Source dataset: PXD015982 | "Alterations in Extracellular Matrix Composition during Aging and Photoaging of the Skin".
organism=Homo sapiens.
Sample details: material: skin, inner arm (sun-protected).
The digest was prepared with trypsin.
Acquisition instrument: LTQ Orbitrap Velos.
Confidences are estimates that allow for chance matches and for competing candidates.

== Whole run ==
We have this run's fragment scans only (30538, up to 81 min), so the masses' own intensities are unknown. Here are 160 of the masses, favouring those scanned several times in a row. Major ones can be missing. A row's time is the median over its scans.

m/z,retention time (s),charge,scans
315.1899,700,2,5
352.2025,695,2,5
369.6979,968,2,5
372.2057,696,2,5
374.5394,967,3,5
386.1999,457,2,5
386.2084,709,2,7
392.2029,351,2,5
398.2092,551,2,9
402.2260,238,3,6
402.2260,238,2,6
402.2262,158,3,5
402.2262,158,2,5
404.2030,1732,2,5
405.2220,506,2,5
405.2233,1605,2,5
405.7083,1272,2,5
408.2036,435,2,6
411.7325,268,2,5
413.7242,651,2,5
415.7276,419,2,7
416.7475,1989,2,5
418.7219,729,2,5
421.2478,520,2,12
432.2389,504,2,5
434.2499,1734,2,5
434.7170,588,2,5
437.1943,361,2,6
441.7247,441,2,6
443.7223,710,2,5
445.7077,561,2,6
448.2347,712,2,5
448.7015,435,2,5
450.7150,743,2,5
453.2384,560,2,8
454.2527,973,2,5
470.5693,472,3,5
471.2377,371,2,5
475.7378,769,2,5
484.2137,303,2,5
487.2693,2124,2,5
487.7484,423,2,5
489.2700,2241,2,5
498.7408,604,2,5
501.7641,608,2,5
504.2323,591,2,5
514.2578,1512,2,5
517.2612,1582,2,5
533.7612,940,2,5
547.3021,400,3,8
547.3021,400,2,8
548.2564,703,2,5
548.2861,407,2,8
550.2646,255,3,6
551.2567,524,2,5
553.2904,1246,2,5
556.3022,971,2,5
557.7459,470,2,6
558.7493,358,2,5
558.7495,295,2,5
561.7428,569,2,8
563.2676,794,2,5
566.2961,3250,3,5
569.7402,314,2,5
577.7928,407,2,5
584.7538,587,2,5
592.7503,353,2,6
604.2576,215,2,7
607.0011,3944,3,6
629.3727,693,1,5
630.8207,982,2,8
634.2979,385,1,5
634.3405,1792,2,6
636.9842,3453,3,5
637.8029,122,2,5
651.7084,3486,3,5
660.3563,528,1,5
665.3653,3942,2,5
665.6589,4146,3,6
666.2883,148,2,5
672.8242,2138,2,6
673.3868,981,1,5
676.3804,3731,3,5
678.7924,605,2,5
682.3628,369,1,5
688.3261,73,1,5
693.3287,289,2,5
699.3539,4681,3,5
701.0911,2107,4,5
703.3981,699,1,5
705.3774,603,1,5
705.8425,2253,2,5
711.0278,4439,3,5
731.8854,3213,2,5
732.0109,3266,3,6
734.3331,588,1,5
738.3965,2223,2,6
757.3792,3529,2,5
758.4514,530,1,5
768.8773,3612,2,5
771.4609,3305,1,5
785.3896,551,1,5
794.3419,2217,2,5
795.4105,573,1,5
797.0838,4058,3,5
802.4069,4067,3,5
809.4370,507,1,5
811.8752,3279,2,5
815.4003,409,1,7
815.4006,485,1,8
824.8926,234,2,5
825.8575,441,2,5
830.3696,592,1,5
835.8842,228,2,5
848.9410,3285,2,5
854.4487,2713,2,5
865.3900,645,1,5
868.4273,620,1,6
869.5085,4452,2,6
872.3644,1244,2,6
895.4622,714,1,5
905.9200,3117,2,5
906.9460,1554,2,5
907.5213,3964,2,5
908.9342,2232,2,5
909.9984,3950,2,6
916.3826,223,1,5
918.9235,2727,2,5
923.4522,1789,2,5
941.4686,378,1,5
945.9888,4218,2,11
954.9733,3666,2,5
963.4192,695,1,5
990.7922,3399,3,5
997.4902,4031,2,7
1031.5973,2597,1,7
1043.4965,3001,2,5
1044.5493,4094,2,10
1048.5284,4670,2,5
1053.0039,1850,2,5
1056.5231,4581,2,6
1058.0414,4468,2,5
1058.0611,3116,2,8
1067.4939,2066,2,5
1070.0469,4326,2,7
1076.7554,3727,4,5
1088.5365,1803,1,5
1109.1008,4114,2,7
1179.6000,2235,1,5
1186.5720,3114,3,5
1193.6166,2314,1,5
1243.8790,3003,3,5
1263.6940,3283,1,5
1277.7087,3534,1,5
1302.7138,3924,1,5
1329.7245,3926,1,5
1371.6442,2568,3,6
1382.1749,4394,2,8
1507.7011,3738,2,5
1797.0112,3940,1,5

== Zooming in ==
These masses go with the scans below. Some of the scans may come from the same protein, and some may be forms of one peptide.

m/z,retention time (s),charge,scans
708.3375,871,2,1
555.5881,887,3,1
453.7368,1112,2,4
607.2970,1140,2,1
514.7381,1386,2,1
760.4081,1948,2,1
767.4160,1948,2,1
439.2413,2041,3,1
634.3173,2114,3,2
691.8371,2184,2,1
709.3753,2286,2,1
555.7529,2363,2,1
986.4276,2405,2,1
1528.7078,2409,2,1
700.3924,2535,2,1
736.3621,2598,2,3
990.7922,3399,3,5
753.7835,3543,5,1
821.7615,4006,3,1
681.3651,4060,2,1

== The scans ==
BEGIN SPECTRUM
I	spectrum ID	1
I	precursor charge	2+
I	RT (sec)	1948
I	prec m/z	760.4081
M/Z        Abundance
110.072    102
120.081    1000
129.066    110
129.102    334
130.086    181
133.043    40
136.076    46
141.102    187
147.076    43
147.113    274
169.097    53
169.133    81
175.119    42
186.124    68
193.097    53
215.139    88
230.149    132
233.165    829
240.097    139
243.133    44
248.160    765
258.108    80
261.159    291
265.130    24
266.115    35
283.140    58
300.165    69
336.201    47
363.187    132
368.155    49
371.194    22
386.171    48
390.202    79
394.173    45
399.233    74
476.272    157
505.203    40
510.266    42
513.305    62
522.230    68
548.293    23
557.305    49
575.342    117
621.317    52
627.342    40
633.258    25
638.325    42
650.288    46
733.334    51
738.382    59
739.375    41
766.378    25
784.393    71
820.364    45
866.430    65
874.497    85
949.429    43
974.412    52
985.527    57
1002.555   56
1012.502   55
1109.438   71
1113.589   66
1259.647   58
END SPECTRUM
Identified fragments:
ion	m/z
F immonium	120.08
a2	233.17
y2	248.16
y1-H2O	129.10
b2	261.16
y1	147.11
y1-NH3	130.09
y4	476.27
int EQ-H2O	240.10
y3	363.19
y2-H2O	230.15
y5	575.34
int LE-CO	215.14
y7	874.50
int EQ	258.11
b3	390.20
int NK(+57.02)V	399.23
int NK(+57.02)	300.17
y9-NH3	1113.59
int K(+57.02)VLD	513.31
y10	1259.65
y8-NH3	985.53
y8	1002.56
int LE	243.13
int LEQ	371.19
Call: FLEQQNK(+57.02)VLDTK
Match confidence: fair, 75%
Runners-up: none of these (speculative, 25%)
Protein: Keratin, type II cytoskeletal 5 (KRT5, P13647) (or a close relative), if the peptide is right

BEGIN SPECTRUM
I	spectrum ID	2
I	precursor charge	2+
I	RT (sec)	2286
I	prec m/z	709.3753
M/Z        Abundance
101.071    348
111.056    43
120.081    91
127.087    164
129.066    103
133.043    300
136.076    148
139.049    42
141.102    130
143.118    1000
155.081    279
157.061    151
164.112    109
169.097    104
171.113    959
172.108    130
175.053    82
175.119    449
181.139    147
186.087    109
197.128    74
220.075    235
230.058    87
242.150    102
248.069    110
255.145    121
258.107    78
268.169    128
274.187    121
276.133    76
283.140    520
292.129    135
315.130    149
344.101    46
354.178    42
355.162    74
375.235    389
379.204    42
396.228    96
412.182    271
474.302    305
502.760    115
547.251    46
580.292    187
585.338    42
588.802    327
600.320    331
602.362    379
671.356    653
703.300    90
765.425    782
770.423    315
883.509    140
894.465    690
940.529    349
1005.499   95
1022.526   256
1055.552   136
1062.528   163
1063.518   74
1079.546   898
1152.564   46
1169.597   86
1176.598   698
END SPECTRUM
Identified fragments:
ion	m/z
a2	143.12
b2	171.11
y9	1079.55
y6	765.43
y10	1176.60
y7	894.47
int PGQ	283.14
y1	175.12
y3	375.24
y5	602.36
Q immonium	101.07
y10++	588.80
y4	474.30
int PG	155.08
int PGQE	412.18
y8	1022.53
y10-NH3++	580.29
int PG-CO	127.09
y9-NH3	1062.53
int GQE	315.13
Y immonium	136.08
int YQ	292.13
int AP-CO	141.10
y2	274.19
y8-H2O++	502.76
int GQ	186.09
int AP	169.10
b3	242.15
b5	396.23
y8-NH3	1005.50
int PGQEYQ	703.30
int QE	258.11
y5-NH3	585.34
int APGQ	354.18
Call: GLAPGQEYQVTVR
Match confidence: firm, 99%
Runners-up: none
Protein: Tenascin-X (TNXB, P22105)

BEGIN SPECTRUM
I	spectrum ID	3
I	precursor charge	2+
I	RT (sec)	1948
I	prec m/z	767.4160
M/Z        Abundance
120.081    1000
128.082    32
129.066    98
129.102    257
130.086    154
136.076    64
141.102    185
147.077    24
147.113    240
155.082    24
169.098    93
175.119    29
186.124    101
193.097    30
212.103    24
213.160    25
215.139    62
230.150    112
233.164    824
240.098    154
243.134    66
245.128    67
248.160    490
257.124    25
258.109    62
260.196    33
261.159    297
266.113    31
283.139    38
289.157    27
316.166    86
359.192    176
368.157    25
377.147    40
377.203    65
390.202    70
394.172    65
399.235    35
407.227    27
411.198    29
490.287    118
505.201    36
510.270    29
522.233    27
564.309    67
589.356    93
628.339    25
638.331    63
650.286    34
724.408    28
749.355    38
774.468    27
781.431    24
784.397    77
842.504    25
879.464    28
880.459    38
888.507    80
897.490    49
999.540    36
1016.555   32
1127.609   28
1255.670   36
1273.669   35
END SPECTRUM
Identified fragments:
ion	m/z
F immonium	120.08
a2	233.16
y2	248.16
b2	261.16
y1-H2O	129.10
y1	147.11
y3-H2O	359.19
y1-NH3	130.09
int EQ-H2O	240.10
y4	490.29
y2-H2O	230.15
y5	589.36
y7	888.51
b3	390.20
y9-NH3++	564.31
int LE	243.13
y3	377.20
int LE-CO	215.14
int EQ	258.11
y10-H2O	1255.67
y8-NH3	999.54
int NK(+57.02)V	399.24
y10	1273.67
y9-NH3	1127.61
y6	774.47
int QQ	257.12
y10-H2O++	628.34
int VL	213.16
Call: FLEQQNK(+57.02)VLETK
Match confidence: good, 90%
Runners-up: none
Protein: Keratin, type II cytoskeletal 6A (KRT6A, P02538) (or a close relative)

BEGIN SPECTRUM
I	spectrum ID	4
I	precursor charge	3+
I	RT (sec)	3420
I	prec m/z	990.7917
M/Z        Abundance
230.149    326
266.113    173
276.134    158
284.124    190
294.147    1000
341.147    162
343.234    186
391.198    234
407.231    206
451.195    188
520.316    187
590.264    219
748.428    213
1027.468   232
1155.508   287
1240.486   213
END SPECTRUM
Identified fragments:
ion	m/z
y2	294.15
y2-CH4SO	230.15
b12	1155.51
b11	1027.47
int PP(+15.99)GHQG	590.26
y6	748.43
y3	407.23
b3	284.12
y4	520.32
y3-CH4SO	343.23
b3-H2O	266.11
b4	341.15
Call: GPEGPQGPP(+15.99)GHQGPP(+15.99)GPDEC(+57.02)EILDIIM(+15.99)K
Match confidence: speculative, 30%
Runners-up: none of these (fair, 70%)
Protein: Collagen alpha-1(VI) chain (COL6A1, P12109), if the peptide is right

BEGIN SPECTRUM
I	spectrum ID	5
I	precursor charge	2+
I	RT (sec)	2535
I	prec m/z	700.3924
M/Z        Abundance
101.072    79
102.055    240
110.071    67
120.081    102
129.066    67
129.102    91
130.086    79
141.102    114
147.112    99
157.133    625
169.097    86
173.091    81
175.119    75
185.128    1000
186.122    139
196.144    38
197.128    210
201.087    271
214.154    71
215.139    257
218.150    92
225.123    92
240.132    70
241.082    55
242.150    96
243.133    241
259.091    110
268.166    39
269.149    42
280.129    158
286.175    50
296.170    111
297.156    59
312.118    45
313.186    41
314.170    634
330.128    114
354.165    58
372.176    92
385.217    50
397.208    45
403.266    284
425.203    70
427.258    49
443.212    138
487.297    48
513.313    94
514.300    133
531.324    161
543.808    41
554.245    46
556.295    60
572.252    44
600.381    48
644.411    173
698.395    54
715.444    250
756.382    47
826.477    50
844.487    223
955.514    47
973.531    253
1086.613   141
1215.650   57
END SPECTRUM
Identified fragments:
ion	m/z
b2	185.13
b3	314.17
a2	157.13
y3	403.27
int AE	201.09
int EL-CO	215.14
y8	973.53
y6	715.44
int EL	243.13
E immonium	102.06
y7	844.49
y5	644.41
y4	531.32
y9	1086.61
int AELE	443.21
y4-NH3	514.30
int EEA	330.13
int EE	259.09
y1	147.11
int LQ	242.15
y4-H2O	513.31
y2	218.15
int ELE	372.18
int EL-H2O	225.12
y1-H2O	129.10
int AE-CO	173.09
Q immonium	101.07
y1-NH3	130.09
int LQ-CO	214.15
b5	556.30
int ELE-H2O	354.17
y10	1215.65
int EE-H2O	241.08
y7-H2O	826.48
int QK(+57.02)A	385.22
a3	286.18
b4	427.26
b7	756.38
y8-H2O	955.51
int EEA-H2O	312.12
y9++	543.81
int ALQ	313.19
Call: LAELEEALQK(+57.02)AK
Match confidence: good, 90%
Runners-up: none
Protein: Keratin, type II cytoskeletal 5 (KRT5, P13647) (or a close relative)

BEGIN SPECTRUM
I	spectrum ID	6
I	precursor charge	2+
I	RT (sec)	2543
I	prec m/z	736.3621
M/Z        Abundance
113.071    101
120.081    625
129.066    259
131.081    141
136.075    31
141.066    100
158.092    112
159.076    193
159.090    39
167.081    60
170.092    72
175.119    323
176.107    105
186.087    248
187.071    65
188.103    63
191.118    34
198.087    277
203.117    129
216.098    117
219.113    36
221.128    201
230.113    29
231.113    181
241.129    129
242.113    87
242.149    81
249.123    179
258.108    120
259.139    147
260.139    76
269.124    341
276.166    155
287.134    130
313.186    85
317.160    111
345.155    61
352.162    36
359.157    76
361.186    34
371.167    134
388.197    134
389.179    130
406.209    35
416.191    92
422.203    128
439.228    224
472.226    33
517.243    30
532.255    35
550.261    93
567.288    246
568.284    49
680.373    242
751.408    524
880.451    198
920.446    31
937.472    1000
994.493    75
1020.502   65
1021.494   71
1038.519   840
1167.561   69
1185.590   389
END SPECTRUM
Identified fragments:
ion	m/z
y8	937.47
y9	1038.52
F immonium	120.08
y6	751.41
y10	1185.59
b4-H2O	269.12
y1	175.12
int GGT-H2O	198.09
b2	129.07
b3	186.09
y4	567.29
y5	680.37
y3	439.23
int TF-CO	221.13
y7	880.45
int GT	159.08
int TF-H2O	231.11
int TF	249.12
y2	276.17
y2-NH3	259.14
int GT-CO	131.08
b4	287.13
y3-NH3	422.20
int GEA	258.11
int GGT	216.10
a3	158.09
int GT-H2O	141.07
y4-NH3	550.26
b5-H2O	416.19
int ALQ	313.19
int LQ	242.15
int TGEA	359.16
y9-NH3	1021.49
int GE	187.07
y9-H2O	1020.50
y8-NH3	920.45
Y immonium	136.08
b6-H2O	517.24
Call: AGGTFTGEALQYTR
Match confidence: firm, 99%
Runners-up: none
Protein: Collagen alpha-1(VI) chain (COL6A1, P12109)

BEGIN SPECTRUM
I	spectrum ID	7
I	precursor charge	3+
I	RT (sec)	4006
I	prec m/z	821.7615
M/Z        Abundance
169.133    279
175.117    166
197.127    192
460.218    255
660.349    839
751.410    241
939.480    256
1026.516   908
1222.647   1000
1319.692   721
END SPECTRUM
Identified fragments:
ion	m/z
y12	1222.65
y10	1026.52
y13++	660.35
y13	1319.69
int PV-CO	169.13
y9	939.48
b4	460.22
y7	751.41
int PV	197.13
y1	175.12
Call: LQAM(+15.99)WGQSLLPPVSTSFTTGGLR
Match confidence: good, 90%
Runners-up: none
Protein: Tenascin-X (TNXB, P22105)

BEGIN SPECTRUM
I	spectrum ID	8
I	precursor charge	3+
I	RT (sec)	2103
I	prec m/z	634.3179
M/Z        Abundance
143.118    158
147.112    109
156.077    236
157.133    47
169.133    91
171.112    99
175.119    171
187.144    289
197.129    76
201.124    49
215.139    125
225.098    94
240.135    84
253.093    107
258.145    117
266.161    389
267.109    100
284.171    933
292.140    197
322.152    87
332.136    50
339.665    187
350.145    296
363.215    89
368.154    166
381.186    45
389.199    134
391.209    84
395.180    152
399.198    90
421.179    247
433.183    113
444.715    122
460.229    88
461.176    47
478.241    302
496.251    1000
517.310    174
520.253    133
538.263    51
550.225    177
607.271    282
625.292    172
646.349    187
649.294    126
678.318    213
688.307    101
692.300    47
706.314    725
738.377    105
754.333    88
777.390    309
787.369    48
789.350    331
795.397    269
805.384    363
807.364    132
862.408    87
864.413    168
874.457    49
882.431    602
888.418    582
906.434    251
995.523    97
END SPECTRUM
Identified fragments:
ion	m/z
y4	496.25
y2	284.17
b7	706.31
y8	882.43
b9-H2O	888.42
y2-H2O	266.16
b8	805.38
y7-H2O	777.39
y4-H2O	478.24
int PDH	350.15
int TI-CO	187.14
y7	795.40
b9	906.43
a7	678.32
int PGH	292.14
int PGHEE	550.23
y5	625.29
y8-H2O	864.41
int GL-CO	143.12
y7-H2O++	389.20
b5	520.25
b6	649.29
int TI	215.14
b9-H2O++	444.72
int GVT	258.15
y1	147.11
int DH	253.09
y6	738.38
b7-H2O	688.31
int HE	267.11
int GL	171.11
y9	995.52
int DH-CO	225.10
a2	169.13
y3	399.20
a4	363.22
int GVT-H2O	240.14
b4	391.21
b2	197.13
int VT	201.12
b8-H2O	787.37
y3-H2O	381.19
Call: VPGHEEGVTISGLEPDHK
Match confidence: firm, 99%
Runners-up: none
Protein: Tenascin-X (TNXB, P22105)

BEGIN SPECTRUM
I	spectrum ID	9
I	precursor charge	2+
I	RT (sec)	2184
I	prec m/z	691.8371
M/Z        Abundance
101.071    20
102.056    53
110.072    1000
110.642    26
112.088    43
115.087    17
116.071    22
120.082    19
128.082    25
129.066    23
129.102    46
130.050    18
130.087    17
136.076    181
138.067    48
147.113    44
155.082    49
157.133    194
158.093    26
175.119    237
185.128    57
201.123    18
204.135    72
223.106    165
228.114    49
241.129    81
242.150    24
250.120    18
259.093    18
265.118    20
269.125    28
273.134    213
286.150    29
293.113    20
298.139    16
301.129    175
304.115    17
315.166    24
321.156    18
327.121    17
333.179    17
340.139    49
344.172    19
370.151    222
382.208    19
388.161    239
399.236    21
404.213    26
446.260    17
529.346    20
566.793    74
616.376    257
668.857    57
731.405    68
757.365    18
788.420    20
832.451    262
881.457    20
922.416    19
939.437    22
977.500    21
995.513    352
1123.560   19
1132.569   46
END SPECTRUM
Identified fragments:
ion	m/z
H immonium	110.07
y8	995.51
y7	832.45
y5	616.38
b3	388.16
y1	175.12
b3-H2O	370.15
int YH-CO	273.13
Y immonium	136.08
int YH	301.13
a2	223.11
y9++	566.79
y6	731.41
y9	1132.57
R-NH3 immonium	112.09
y2-NH3	286.15
y1-NH3	158.09
int LQ	242.15
y3-NH3	399.24
y8-H2O	977.50
y4	529.35
int YT	265.12
Q immonium	101.07
int SL	201.12
int TDS	304.12
Call: SYHYTDSLLQR
Match confidence: firm, 99%
Runners-up: none
Protein: Synemin (SYNM, O15061)

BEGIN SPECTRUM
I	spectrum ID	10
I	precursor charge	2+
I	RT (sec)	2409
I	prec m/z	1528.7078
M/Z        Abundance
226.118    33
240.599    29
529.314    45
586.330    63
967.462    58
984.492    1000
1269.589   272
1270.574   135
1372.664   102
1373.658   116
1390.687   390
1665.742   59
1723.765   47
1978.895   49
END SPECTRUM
Identified fragments:
ion	m/z
y10	984.49
y13	1269.59
b16-H2O	1373.66
y6	586.33
y17	1665.74
y10-NH3	967.46
y5	529.31
int PQ	226.12
Call: GPQGLQGQQGGAGPTGPP(+15.99)GEP(+15.99)GDP(+15.99)GPMGPIGSR
Match confidence: speculative, 30%
Runners-up: none of these (fair, 70%)
Protein: Collagen alpha-2(V) chain (COL5A2, P05997), if the peptide is right

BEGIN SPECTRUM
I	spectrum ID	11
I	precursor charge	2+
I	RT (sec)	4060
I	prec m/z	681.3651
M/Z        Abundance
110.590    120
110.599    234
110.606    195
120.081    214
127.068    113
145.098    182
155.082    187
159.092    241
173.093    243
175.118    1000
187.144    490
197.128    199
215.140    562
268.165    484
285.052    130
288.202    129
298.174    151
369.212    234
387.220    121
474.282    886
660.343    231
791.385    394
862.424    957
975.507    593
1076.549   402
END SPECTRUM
Identified fragments:
ion	m/z
y1	175.12
y7	862.42
y3	474.28
y8	975.51
int TL	215.14
int TL-CO	187.14
b3-H2O	268.17
y9	1076.55
y6	791.39
b2	173.09
W immonium	159.09
b4-H2O	369.21
y5	660.34
int TL-H2O	197.13
b2-H2O	155.08
a2	145.10
y2	288.20
b4	387.22
Call: ATLTLAMADWLR
Match confidence: firm, 99%
Runners-up: none
Protein: Synemin (SYNM, O15061)

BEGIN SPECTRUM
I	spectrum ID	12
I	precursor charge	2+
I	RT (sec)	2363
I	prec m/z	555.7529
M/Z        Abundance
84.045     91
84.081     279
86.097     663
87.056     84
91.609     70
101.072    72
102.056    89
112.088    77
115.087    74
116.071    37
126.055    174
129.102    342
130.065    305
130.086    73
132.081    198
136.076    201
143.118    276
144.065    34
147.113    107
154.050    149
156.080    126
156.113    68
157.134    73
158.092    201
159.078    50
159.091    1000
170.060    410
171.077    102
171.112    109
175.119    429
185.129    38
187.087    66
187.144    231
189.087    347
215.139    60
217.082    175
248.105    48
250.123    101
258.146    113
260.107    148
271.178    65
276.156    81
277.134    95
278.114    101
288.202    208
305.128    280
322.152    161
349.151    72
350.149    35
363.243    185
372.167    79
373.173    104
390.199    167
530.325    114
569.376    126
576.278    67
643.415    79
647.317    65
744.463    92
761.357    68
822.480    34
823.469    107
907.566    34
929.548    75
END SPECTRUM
Identified fragments:
ion	m/z
W immonium	159.09
y1-H2O	129.10
K-NH3 immonium	84.08
Y immonium	136.08
y3	390.20
a2	322.15
y2-H2O	258.15
y1	147.11
y3-NH3	373.17
E-H2O immonium	84.05
E immonium	102.06
N immonium	87.06
y2	276.16
int NAW	372.17
y1-NH3	130.09
int YNA	349.15
y6	761.36
y4	576.28
y5	647.32
b2	350.15
Call: WYNAWNEK
Match confidence: firm, 99%
Runners-up: none
Protein: C-X-C motif chemokine 14 (CXCL14, O95715)

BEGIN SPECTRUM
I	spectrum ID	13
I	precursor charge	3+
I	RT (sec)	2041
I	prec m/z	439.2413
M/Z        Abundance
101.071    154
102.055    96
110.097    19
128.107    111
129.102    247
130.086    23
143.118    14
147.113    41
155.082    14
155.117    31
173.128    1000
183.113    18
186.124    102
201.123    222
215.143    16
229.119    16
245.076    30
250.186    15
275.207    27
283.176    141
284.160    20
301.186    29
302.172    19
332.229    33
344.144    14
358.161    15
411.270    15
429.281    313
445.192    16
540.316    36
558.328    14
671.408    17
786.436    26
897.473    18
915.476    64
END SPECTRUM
Identified fragments:
ion	m/z
a2	173.13
y4	429.28
y1-H2O	129.10
b2	201.12
int PGK	283.18
int GK	186.12
E immonium	102.06
y8	915.48
y1	147.11
y5-H2O	540.32
y3	332.23
int ED	245.08
y2	275.21
y7	786.44
y1-NH3	130.09
b3-H2O	284.16
b3	302.17
b2-H2O	183.11
y8-H2O	897.47
y6	671.41
y4++	215.14
int VE	229.12
int TVED	445.19
int EDL	358.16
y4-H2O	411.27
y5	558.33
int PG	155.08
int VED	344.14
Call: TVTVEDLEPGKK
Match confidence: firm, 99%
Runners-up: none
Protein: Tenascin-X (TNXB, P22105)

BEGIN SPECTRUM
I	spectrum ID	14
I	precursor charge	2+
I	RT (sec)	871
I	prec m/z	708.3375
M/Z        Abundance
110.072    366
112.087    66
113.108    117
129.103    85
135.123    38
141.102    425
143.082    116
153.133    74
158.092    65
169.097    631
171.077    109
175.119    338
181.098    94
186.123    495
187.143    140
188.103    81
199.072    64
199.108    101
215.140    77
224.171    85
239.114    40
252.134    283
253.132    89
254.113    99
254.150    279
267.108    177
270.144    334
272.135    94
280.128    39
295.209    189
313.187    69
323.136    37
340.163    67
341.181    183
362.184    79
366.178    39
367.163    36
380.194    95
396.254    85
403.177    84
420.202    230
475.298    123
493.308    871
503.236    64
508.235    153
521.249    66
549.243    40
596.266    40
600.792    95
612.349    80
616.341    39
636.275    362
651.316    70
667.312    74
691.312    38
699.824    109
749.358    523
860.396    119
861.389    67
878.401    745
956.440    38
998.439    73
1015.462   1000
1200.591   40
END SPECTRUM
Identified fragments:
ion	m/z
y8	1015.46
y7	878.40
y6	749.36
H immonium	110.07
y5	636.28
y1	175.12
y3	420.20
int HE	267.11
y8++	508.24
y7-H2O	860.40
prec-NH3++	699.82
y9++	600.79
int HEI	380.19
y2-NH3	272.14
y3-NH3	403.18
a2	188.10
int HEI-H2O	362.18
b5	667.31
y8-NH3	998.44
y10++	651.32
R-NH3 immonium	112.09
b4-NH3	521.25
y1-NH3	158.09
b2-NH3	199.07
y4	549.24
int HE-CO	239.11
y6-H2O++	366.18
Call: NTK(+57.02)HEISEMNR
Match confidence: good, 90%
Runners-up: none
Protein: Keratin, type II cytoskeletal 5 (KRT5, P13647) (or a close relative)

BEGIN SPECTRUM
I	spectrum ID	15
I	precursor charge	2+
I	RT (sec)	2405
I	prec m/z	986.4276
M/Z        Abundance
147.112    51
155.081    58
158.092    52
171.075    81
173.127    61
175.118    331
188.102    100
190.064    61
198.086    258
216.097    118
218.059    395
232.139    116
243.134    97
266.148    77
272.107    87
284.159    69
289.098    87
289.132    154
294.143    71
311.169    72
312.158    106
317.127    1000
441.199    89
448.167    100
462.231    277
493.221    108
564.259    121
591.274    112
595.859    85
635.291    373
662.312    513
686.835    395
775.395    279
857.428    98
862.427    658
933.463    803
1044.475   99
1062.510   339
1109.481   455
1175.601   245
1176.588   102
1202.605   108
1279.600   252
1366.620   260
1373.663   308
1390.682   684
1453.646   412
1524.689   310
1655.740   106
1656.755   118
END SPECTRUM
Identified fragments:
ion	m/z
b3	317.13
y10	1109.48
y14	1453.65
b2	218.06
y6	635.29
y1	175.12
y15	1524.69
y13	1366.62
a3	289.13
y5	564.26
y16 isotope	1656.76
y4	493.22
y16	1655.74
b4	448.17
a2	190.06
y1-NH3	158.09
Call: C(+57.02)GVMASSGLC(+57.02)QSVAASC(+57.02)AR
Match confidence: firm, 99%
Runners-up: none
Protein: Microfibrillar-associated protein 2 (MFAP2, P55001)

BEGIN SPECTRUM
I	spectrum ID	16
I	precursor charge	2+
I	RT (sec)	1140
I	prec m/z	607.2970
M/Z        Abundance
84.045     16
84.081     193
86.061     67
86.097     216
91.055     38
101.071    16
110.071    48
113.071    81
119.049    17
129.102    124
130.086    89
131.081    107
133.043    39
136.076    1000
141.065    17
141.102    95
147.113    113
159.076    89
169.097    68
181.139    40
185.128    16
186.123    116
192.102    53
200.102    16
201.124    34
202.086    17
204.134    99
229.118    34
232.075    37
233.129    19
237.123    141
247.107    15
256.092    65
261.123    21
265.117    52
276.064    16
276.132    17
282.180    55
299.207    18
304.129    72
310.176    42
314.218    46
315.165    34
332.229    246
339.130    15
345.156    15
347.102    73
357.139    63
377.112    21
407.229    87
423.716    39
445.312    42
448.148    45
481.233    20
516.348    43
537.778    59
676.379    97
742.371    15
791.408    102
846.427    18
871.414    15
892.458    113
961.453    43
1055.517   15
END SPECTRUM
Identified fragments:
ion	m/z
Y immonium	136.08
y2	332.23
L/I immonium	86.10
K-NH3 immonium	84.08
int TY-CO	237.12
y1-H2O	129.10
y1	147.11
y7	892.46
a2	131.08
y6	791.41
y5	676.38
y1-NH3	130.09
b2	159.08
int DC(+57.02)A	347.10
b3-H2O	304.13
int TY	265.12
y2-H2O	314.22
int TDC(+57.02)A	448.15
y4	516.35
y3	445.31
C(cam) immonium	133.04
int C(+57.02)A	232.08
int TDC(+57.02)	377.11
int IK(+57.02)	299.21
b2-H2O	141.07
int AI	185.13
int DC(+57.02)	276.06
y8	1055.52
int C(+57.02)AI	345.16
int TY-H2O	247.11
Call: GTYTDC(+57.02)AIK(+57.02)K
Match confidence: fair, 75%
Runners-up: none of these (speculative, 25%)
Protein: Collagen alpha-1(VI) chain (COL6A1, P12109), if the peptide is right

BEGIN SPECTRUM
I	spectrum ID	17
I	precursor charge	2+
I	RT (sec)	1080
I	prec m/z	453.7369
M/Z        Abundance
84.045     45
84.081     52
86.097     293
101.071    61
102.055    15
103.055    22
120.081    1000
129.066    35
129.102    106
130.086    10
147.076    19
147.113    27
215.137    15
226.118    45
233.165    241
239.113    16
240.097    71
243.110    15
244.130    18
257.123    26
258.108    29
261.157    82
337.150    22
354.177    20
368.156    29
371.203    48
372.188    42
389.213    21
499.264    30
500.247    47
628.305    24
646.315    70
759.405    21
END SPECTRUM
Identified fragments:
ion	m/z
F immonium	120.08
L/I immonium	86.10
a2	233.17
y1-H2O	129.10
b2	261.16
int EQ-H2O	240.10
b5	646.32
Q immonium	101.07
K-NH3 immonium	84.08
y6-H2O++	371.20
b4-H2O	500.25
E-H2O immonium	84.05
b3-H2O	372.19
y4-H2O	499.26
int EQ	258.11
y1	147.11
int QQ	257.12
b5-H2O	628.31
y6	759.41
y3	389.21
y2-NH3	244.13
E immonium	102.06
int QN	243.11
y1-NH3	130.09
Call: FLEQQNK
Match confidence: fair, 75%
Runners-up: FLQEQNK (speculative, 20%)
Another sequence also explains some of the peaks.
Protein: Keratin, type II cytoskeletal 5 (KRT5, P13647) (or a close relative), if the peptide is right

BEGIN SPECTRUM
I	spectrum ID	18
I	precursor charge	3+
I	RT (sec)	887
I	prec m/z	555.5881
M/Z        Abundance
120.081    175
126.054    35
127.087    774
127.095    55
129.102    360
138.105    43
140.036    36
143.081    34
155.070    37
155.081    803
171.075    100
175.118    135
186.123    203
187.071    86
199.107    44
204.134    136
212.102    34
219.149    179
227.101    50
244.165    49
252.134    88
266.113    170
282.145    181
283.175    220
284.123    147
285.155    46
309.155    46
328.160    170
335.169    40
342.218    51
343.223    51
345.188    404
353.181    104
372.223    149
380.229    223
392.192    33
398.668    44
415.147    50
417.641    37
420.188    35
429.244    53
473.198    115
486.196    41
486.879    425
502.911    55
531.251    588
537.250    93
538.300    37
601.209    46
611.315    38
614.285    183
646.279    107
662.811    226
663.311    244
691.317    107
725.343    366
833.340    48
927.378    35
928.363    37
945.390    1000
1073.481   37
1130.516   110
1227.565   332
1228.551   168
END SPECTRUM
Identified fragments:
ion	m/z
y9	945.39
b2	155.08
a2	127.09
y5	531.25
y3	345.19
y12	1227.57
y13++ isotope	663.31
y13++	662.81
int PPGK	380.23
int PGK	283.18
int GK	186.12
y12++	614.29
b3-H2O	266.11
y3-NH3	328.16
b3	284.12
y1	175.12
y9++	473.20
y11	1130.52
y6	646.28
y14++	691.32
int P(+15.99)G	171.08
y10++	537.25
int GPP	252.13
int EG	187.07
int PE	227.10
int P(+15.99)GED	415.15
int P(+15.99)GEDGE	601.21
int GPPG	309.16
int PE-CO	199.11
y9-NH3	928.36
y10	1073.48
y9-H2O	927.38
b5-H2O	420.19
int P(+15.99)G-CO	143.08
Call: GPEGPPGKP(+15.99)GEDGEP(+15.99)GR
Match confidence: fair, 70%
Runners-up: none of these (speculative, 30%)
Protein: Collagen alpha-2(V) chain (COL5A2, P05997), if the peptide is right

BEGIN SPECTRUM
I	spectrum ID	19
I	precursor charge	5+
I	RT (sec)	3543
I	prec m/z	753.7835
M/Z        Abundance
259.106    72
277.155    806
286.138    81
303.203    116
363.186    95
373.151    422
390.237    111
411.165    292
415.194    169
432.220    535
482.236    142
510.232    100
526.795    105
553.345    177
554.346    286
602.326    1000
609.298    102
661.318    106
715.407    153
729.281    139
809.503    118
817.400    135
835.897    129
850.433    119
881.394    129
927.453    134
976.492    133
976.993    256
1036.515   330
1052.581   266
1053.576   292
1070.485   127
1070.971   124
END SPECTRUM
Identified fragments:
ion	m/z
b2	277.16
b18++	1036.52
int TDGH	411.17
y9 isotope	1053.58
y9	1052.58
y5	553.35
y17++	927.45
y7	809.50
y3	303.20
b3	390.24
y9++	526.80
int DAV	286.14
Call: YLIVVTDGHPLEGYKEPC(+57.02)GGLEDAVNEAK(+57.02)HLGVK
Match confidence: speculative, 35%
Runners-up: none of these (fair, 65%)
Protein: Collagen alpha-1(VI) chain (COL6A1, P12109), if the peptide is right

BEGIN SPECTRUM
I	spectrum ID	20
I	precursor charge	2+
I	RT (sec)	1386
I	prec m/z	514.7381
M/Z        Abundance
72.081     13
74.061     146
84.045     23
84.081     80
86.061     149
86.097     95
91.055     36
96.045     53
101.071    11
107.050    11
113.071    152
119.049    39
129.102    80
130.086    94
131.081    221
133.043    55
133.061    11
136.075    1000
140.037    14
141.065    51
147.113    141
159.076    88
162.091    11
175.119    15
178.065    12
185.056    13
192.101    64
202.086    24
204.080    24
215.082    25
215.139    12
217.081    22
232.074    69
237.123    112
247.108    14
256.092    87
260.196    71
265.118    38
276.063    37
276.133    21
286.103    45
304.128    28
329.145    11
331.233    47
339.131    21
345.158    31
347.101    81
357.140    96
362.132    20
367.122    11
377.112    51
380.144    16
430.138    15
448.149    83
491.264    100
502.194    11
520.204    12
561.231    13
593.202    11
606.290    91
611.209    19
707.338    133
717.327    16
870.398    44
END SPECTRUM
Identified fragments:
ion	m/z
Y immonium	136.08
a2	131.08
T immonium	74.06
y1	147.11
y6	707.34
int TY-CO	237.12
y4	491.26
L/I immonium	86.10
y1-NH3	130.09
y5	606.29
b2	159.08
int TDC(+57.02)A	448.15
int DC(+57.02)A	347.10
K-NH3 immonium	84.08
y1-H2O	129.10
y2	260.20
int C(+57.02)A	232.07
C(cam) immonium	133.04
b2-H2O	141.07
int TDC(+57.02)	377.11
y3	331.23
y7	870.40
int TY	265.12
int DC(+57.02)	276.06
int C(+57.02)AI	345.16
b3-H2O	304.13
int C(+57.02)A-CO	204.08
int TD	217.08
int YTD-H2O	362.13
int YTD	380.14
int TY-H2O	247.11
b5-H2O	520.20
Call: GTYTDC(+57.02)AIK
Match confidence: firm, 99%
Runners-up: none
Protein: Collagen alpha-1(VI) chain (COL6A1, P12109)

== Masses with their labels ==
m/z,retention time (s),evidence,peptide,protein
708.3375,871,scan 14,NTK(+57.02)HEISEMNR,KRT5 (or a close relative)
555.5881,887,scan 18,GPEGPPGKP(+15.99)GEDGEP(+15.99)GR (uncertain),"COL5A2, if the peptide is right"
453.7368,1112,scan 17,FLEQQNK (uncertain),"KRT5 (or a close relative), if the peptide is right"
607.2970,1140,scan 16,GTYTDC(+57.02)AIK(+57.02)K (uncertain),"COL6A1, if the peptide is right"
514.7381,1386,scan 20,GTYTDC(+57.02)AIK,COL6A1
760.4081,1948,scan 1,FLEQQNK(+57.02)VLDTK (uncertain),"KRT5 (or a close relative), if the peptide is right"
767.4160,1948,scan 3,FLEQQNK(+57.02)VLETK,KRT6A (or a close relative)
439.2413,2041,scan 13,TVTVEDLEPGKK,TNXB
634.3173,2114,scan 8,VPGHEEGVTISGLEPDHK,TNXB
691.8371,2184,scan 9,SYHYTDSLLQR,SYNM
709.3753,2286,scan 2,GLAPGQEYQVTVR,TNXB
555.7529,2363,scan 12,WYNAWNEK,CXCL14
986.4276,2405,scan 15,C(+57.02)GVMASSGLC(+57.02)QSVAASC(+57.02)AR,MFAP2
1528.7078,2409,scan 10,GPQGLQGQQGGAGPTGPP(+15.99)GEP(+15.99)GDP(+15.99)GPMGPIGSR (only a guess),"COL5A2, if the peptide is right"
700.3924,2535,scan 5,LAELEEALQK(+57.02)AK,KRT5 (or a close relative)
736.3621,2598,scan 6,AGGTFTGEALQYTR,COL6A1
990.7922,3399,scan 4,GPEGPQGPP(+15.99)GHQGPP(+15.99)GPDEC(+57.02)EILDIIM(+15.99)K (only a guess),"COL6A1, if the peptide is right"
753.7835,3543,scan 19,YLIVVTDGHPLEGYKEPC(+57.02)GGLEDAVNEAK(+57.02)HLGVK (only a guess),"COL6A1, if the peptide is right"
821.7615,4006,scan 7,LQAM(+15.99)WGQSLLPPVSTSFTTGGLR,TNXB
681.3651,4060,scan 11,ATLTLAMADWLR,SYNM

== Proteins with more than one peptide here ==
- Scans 2, 7, 8 and 13: 4 peptides of Tenascin-X (TNXB, P22105). These scans cover residues 809-821, 2033-2050, 3501-3512 and 4001-4023 of its 4244 residues.
- Scans 5 and 14: 2 peptides of Keratin, type II cytoskeletal 5 (KRT5, P13647). These scans cover residues 381-391 and 432-443 of its 590 residues. Scans 1 and 17 may belong here too.
- Scans 6 and 20: 2 peptides of Collagen alpha-1(VI) chain (COL6A1, P12109). These scans cover residues 126-134 and 698-711 of its 1028 residues. Scans 4, 16 and 19 may belong here too.
- Scans 9 and 11: 2 peptides of Synemin (SYNM, O15061). These scans cover residues 281-292 and 341-351 of its 1565 residues.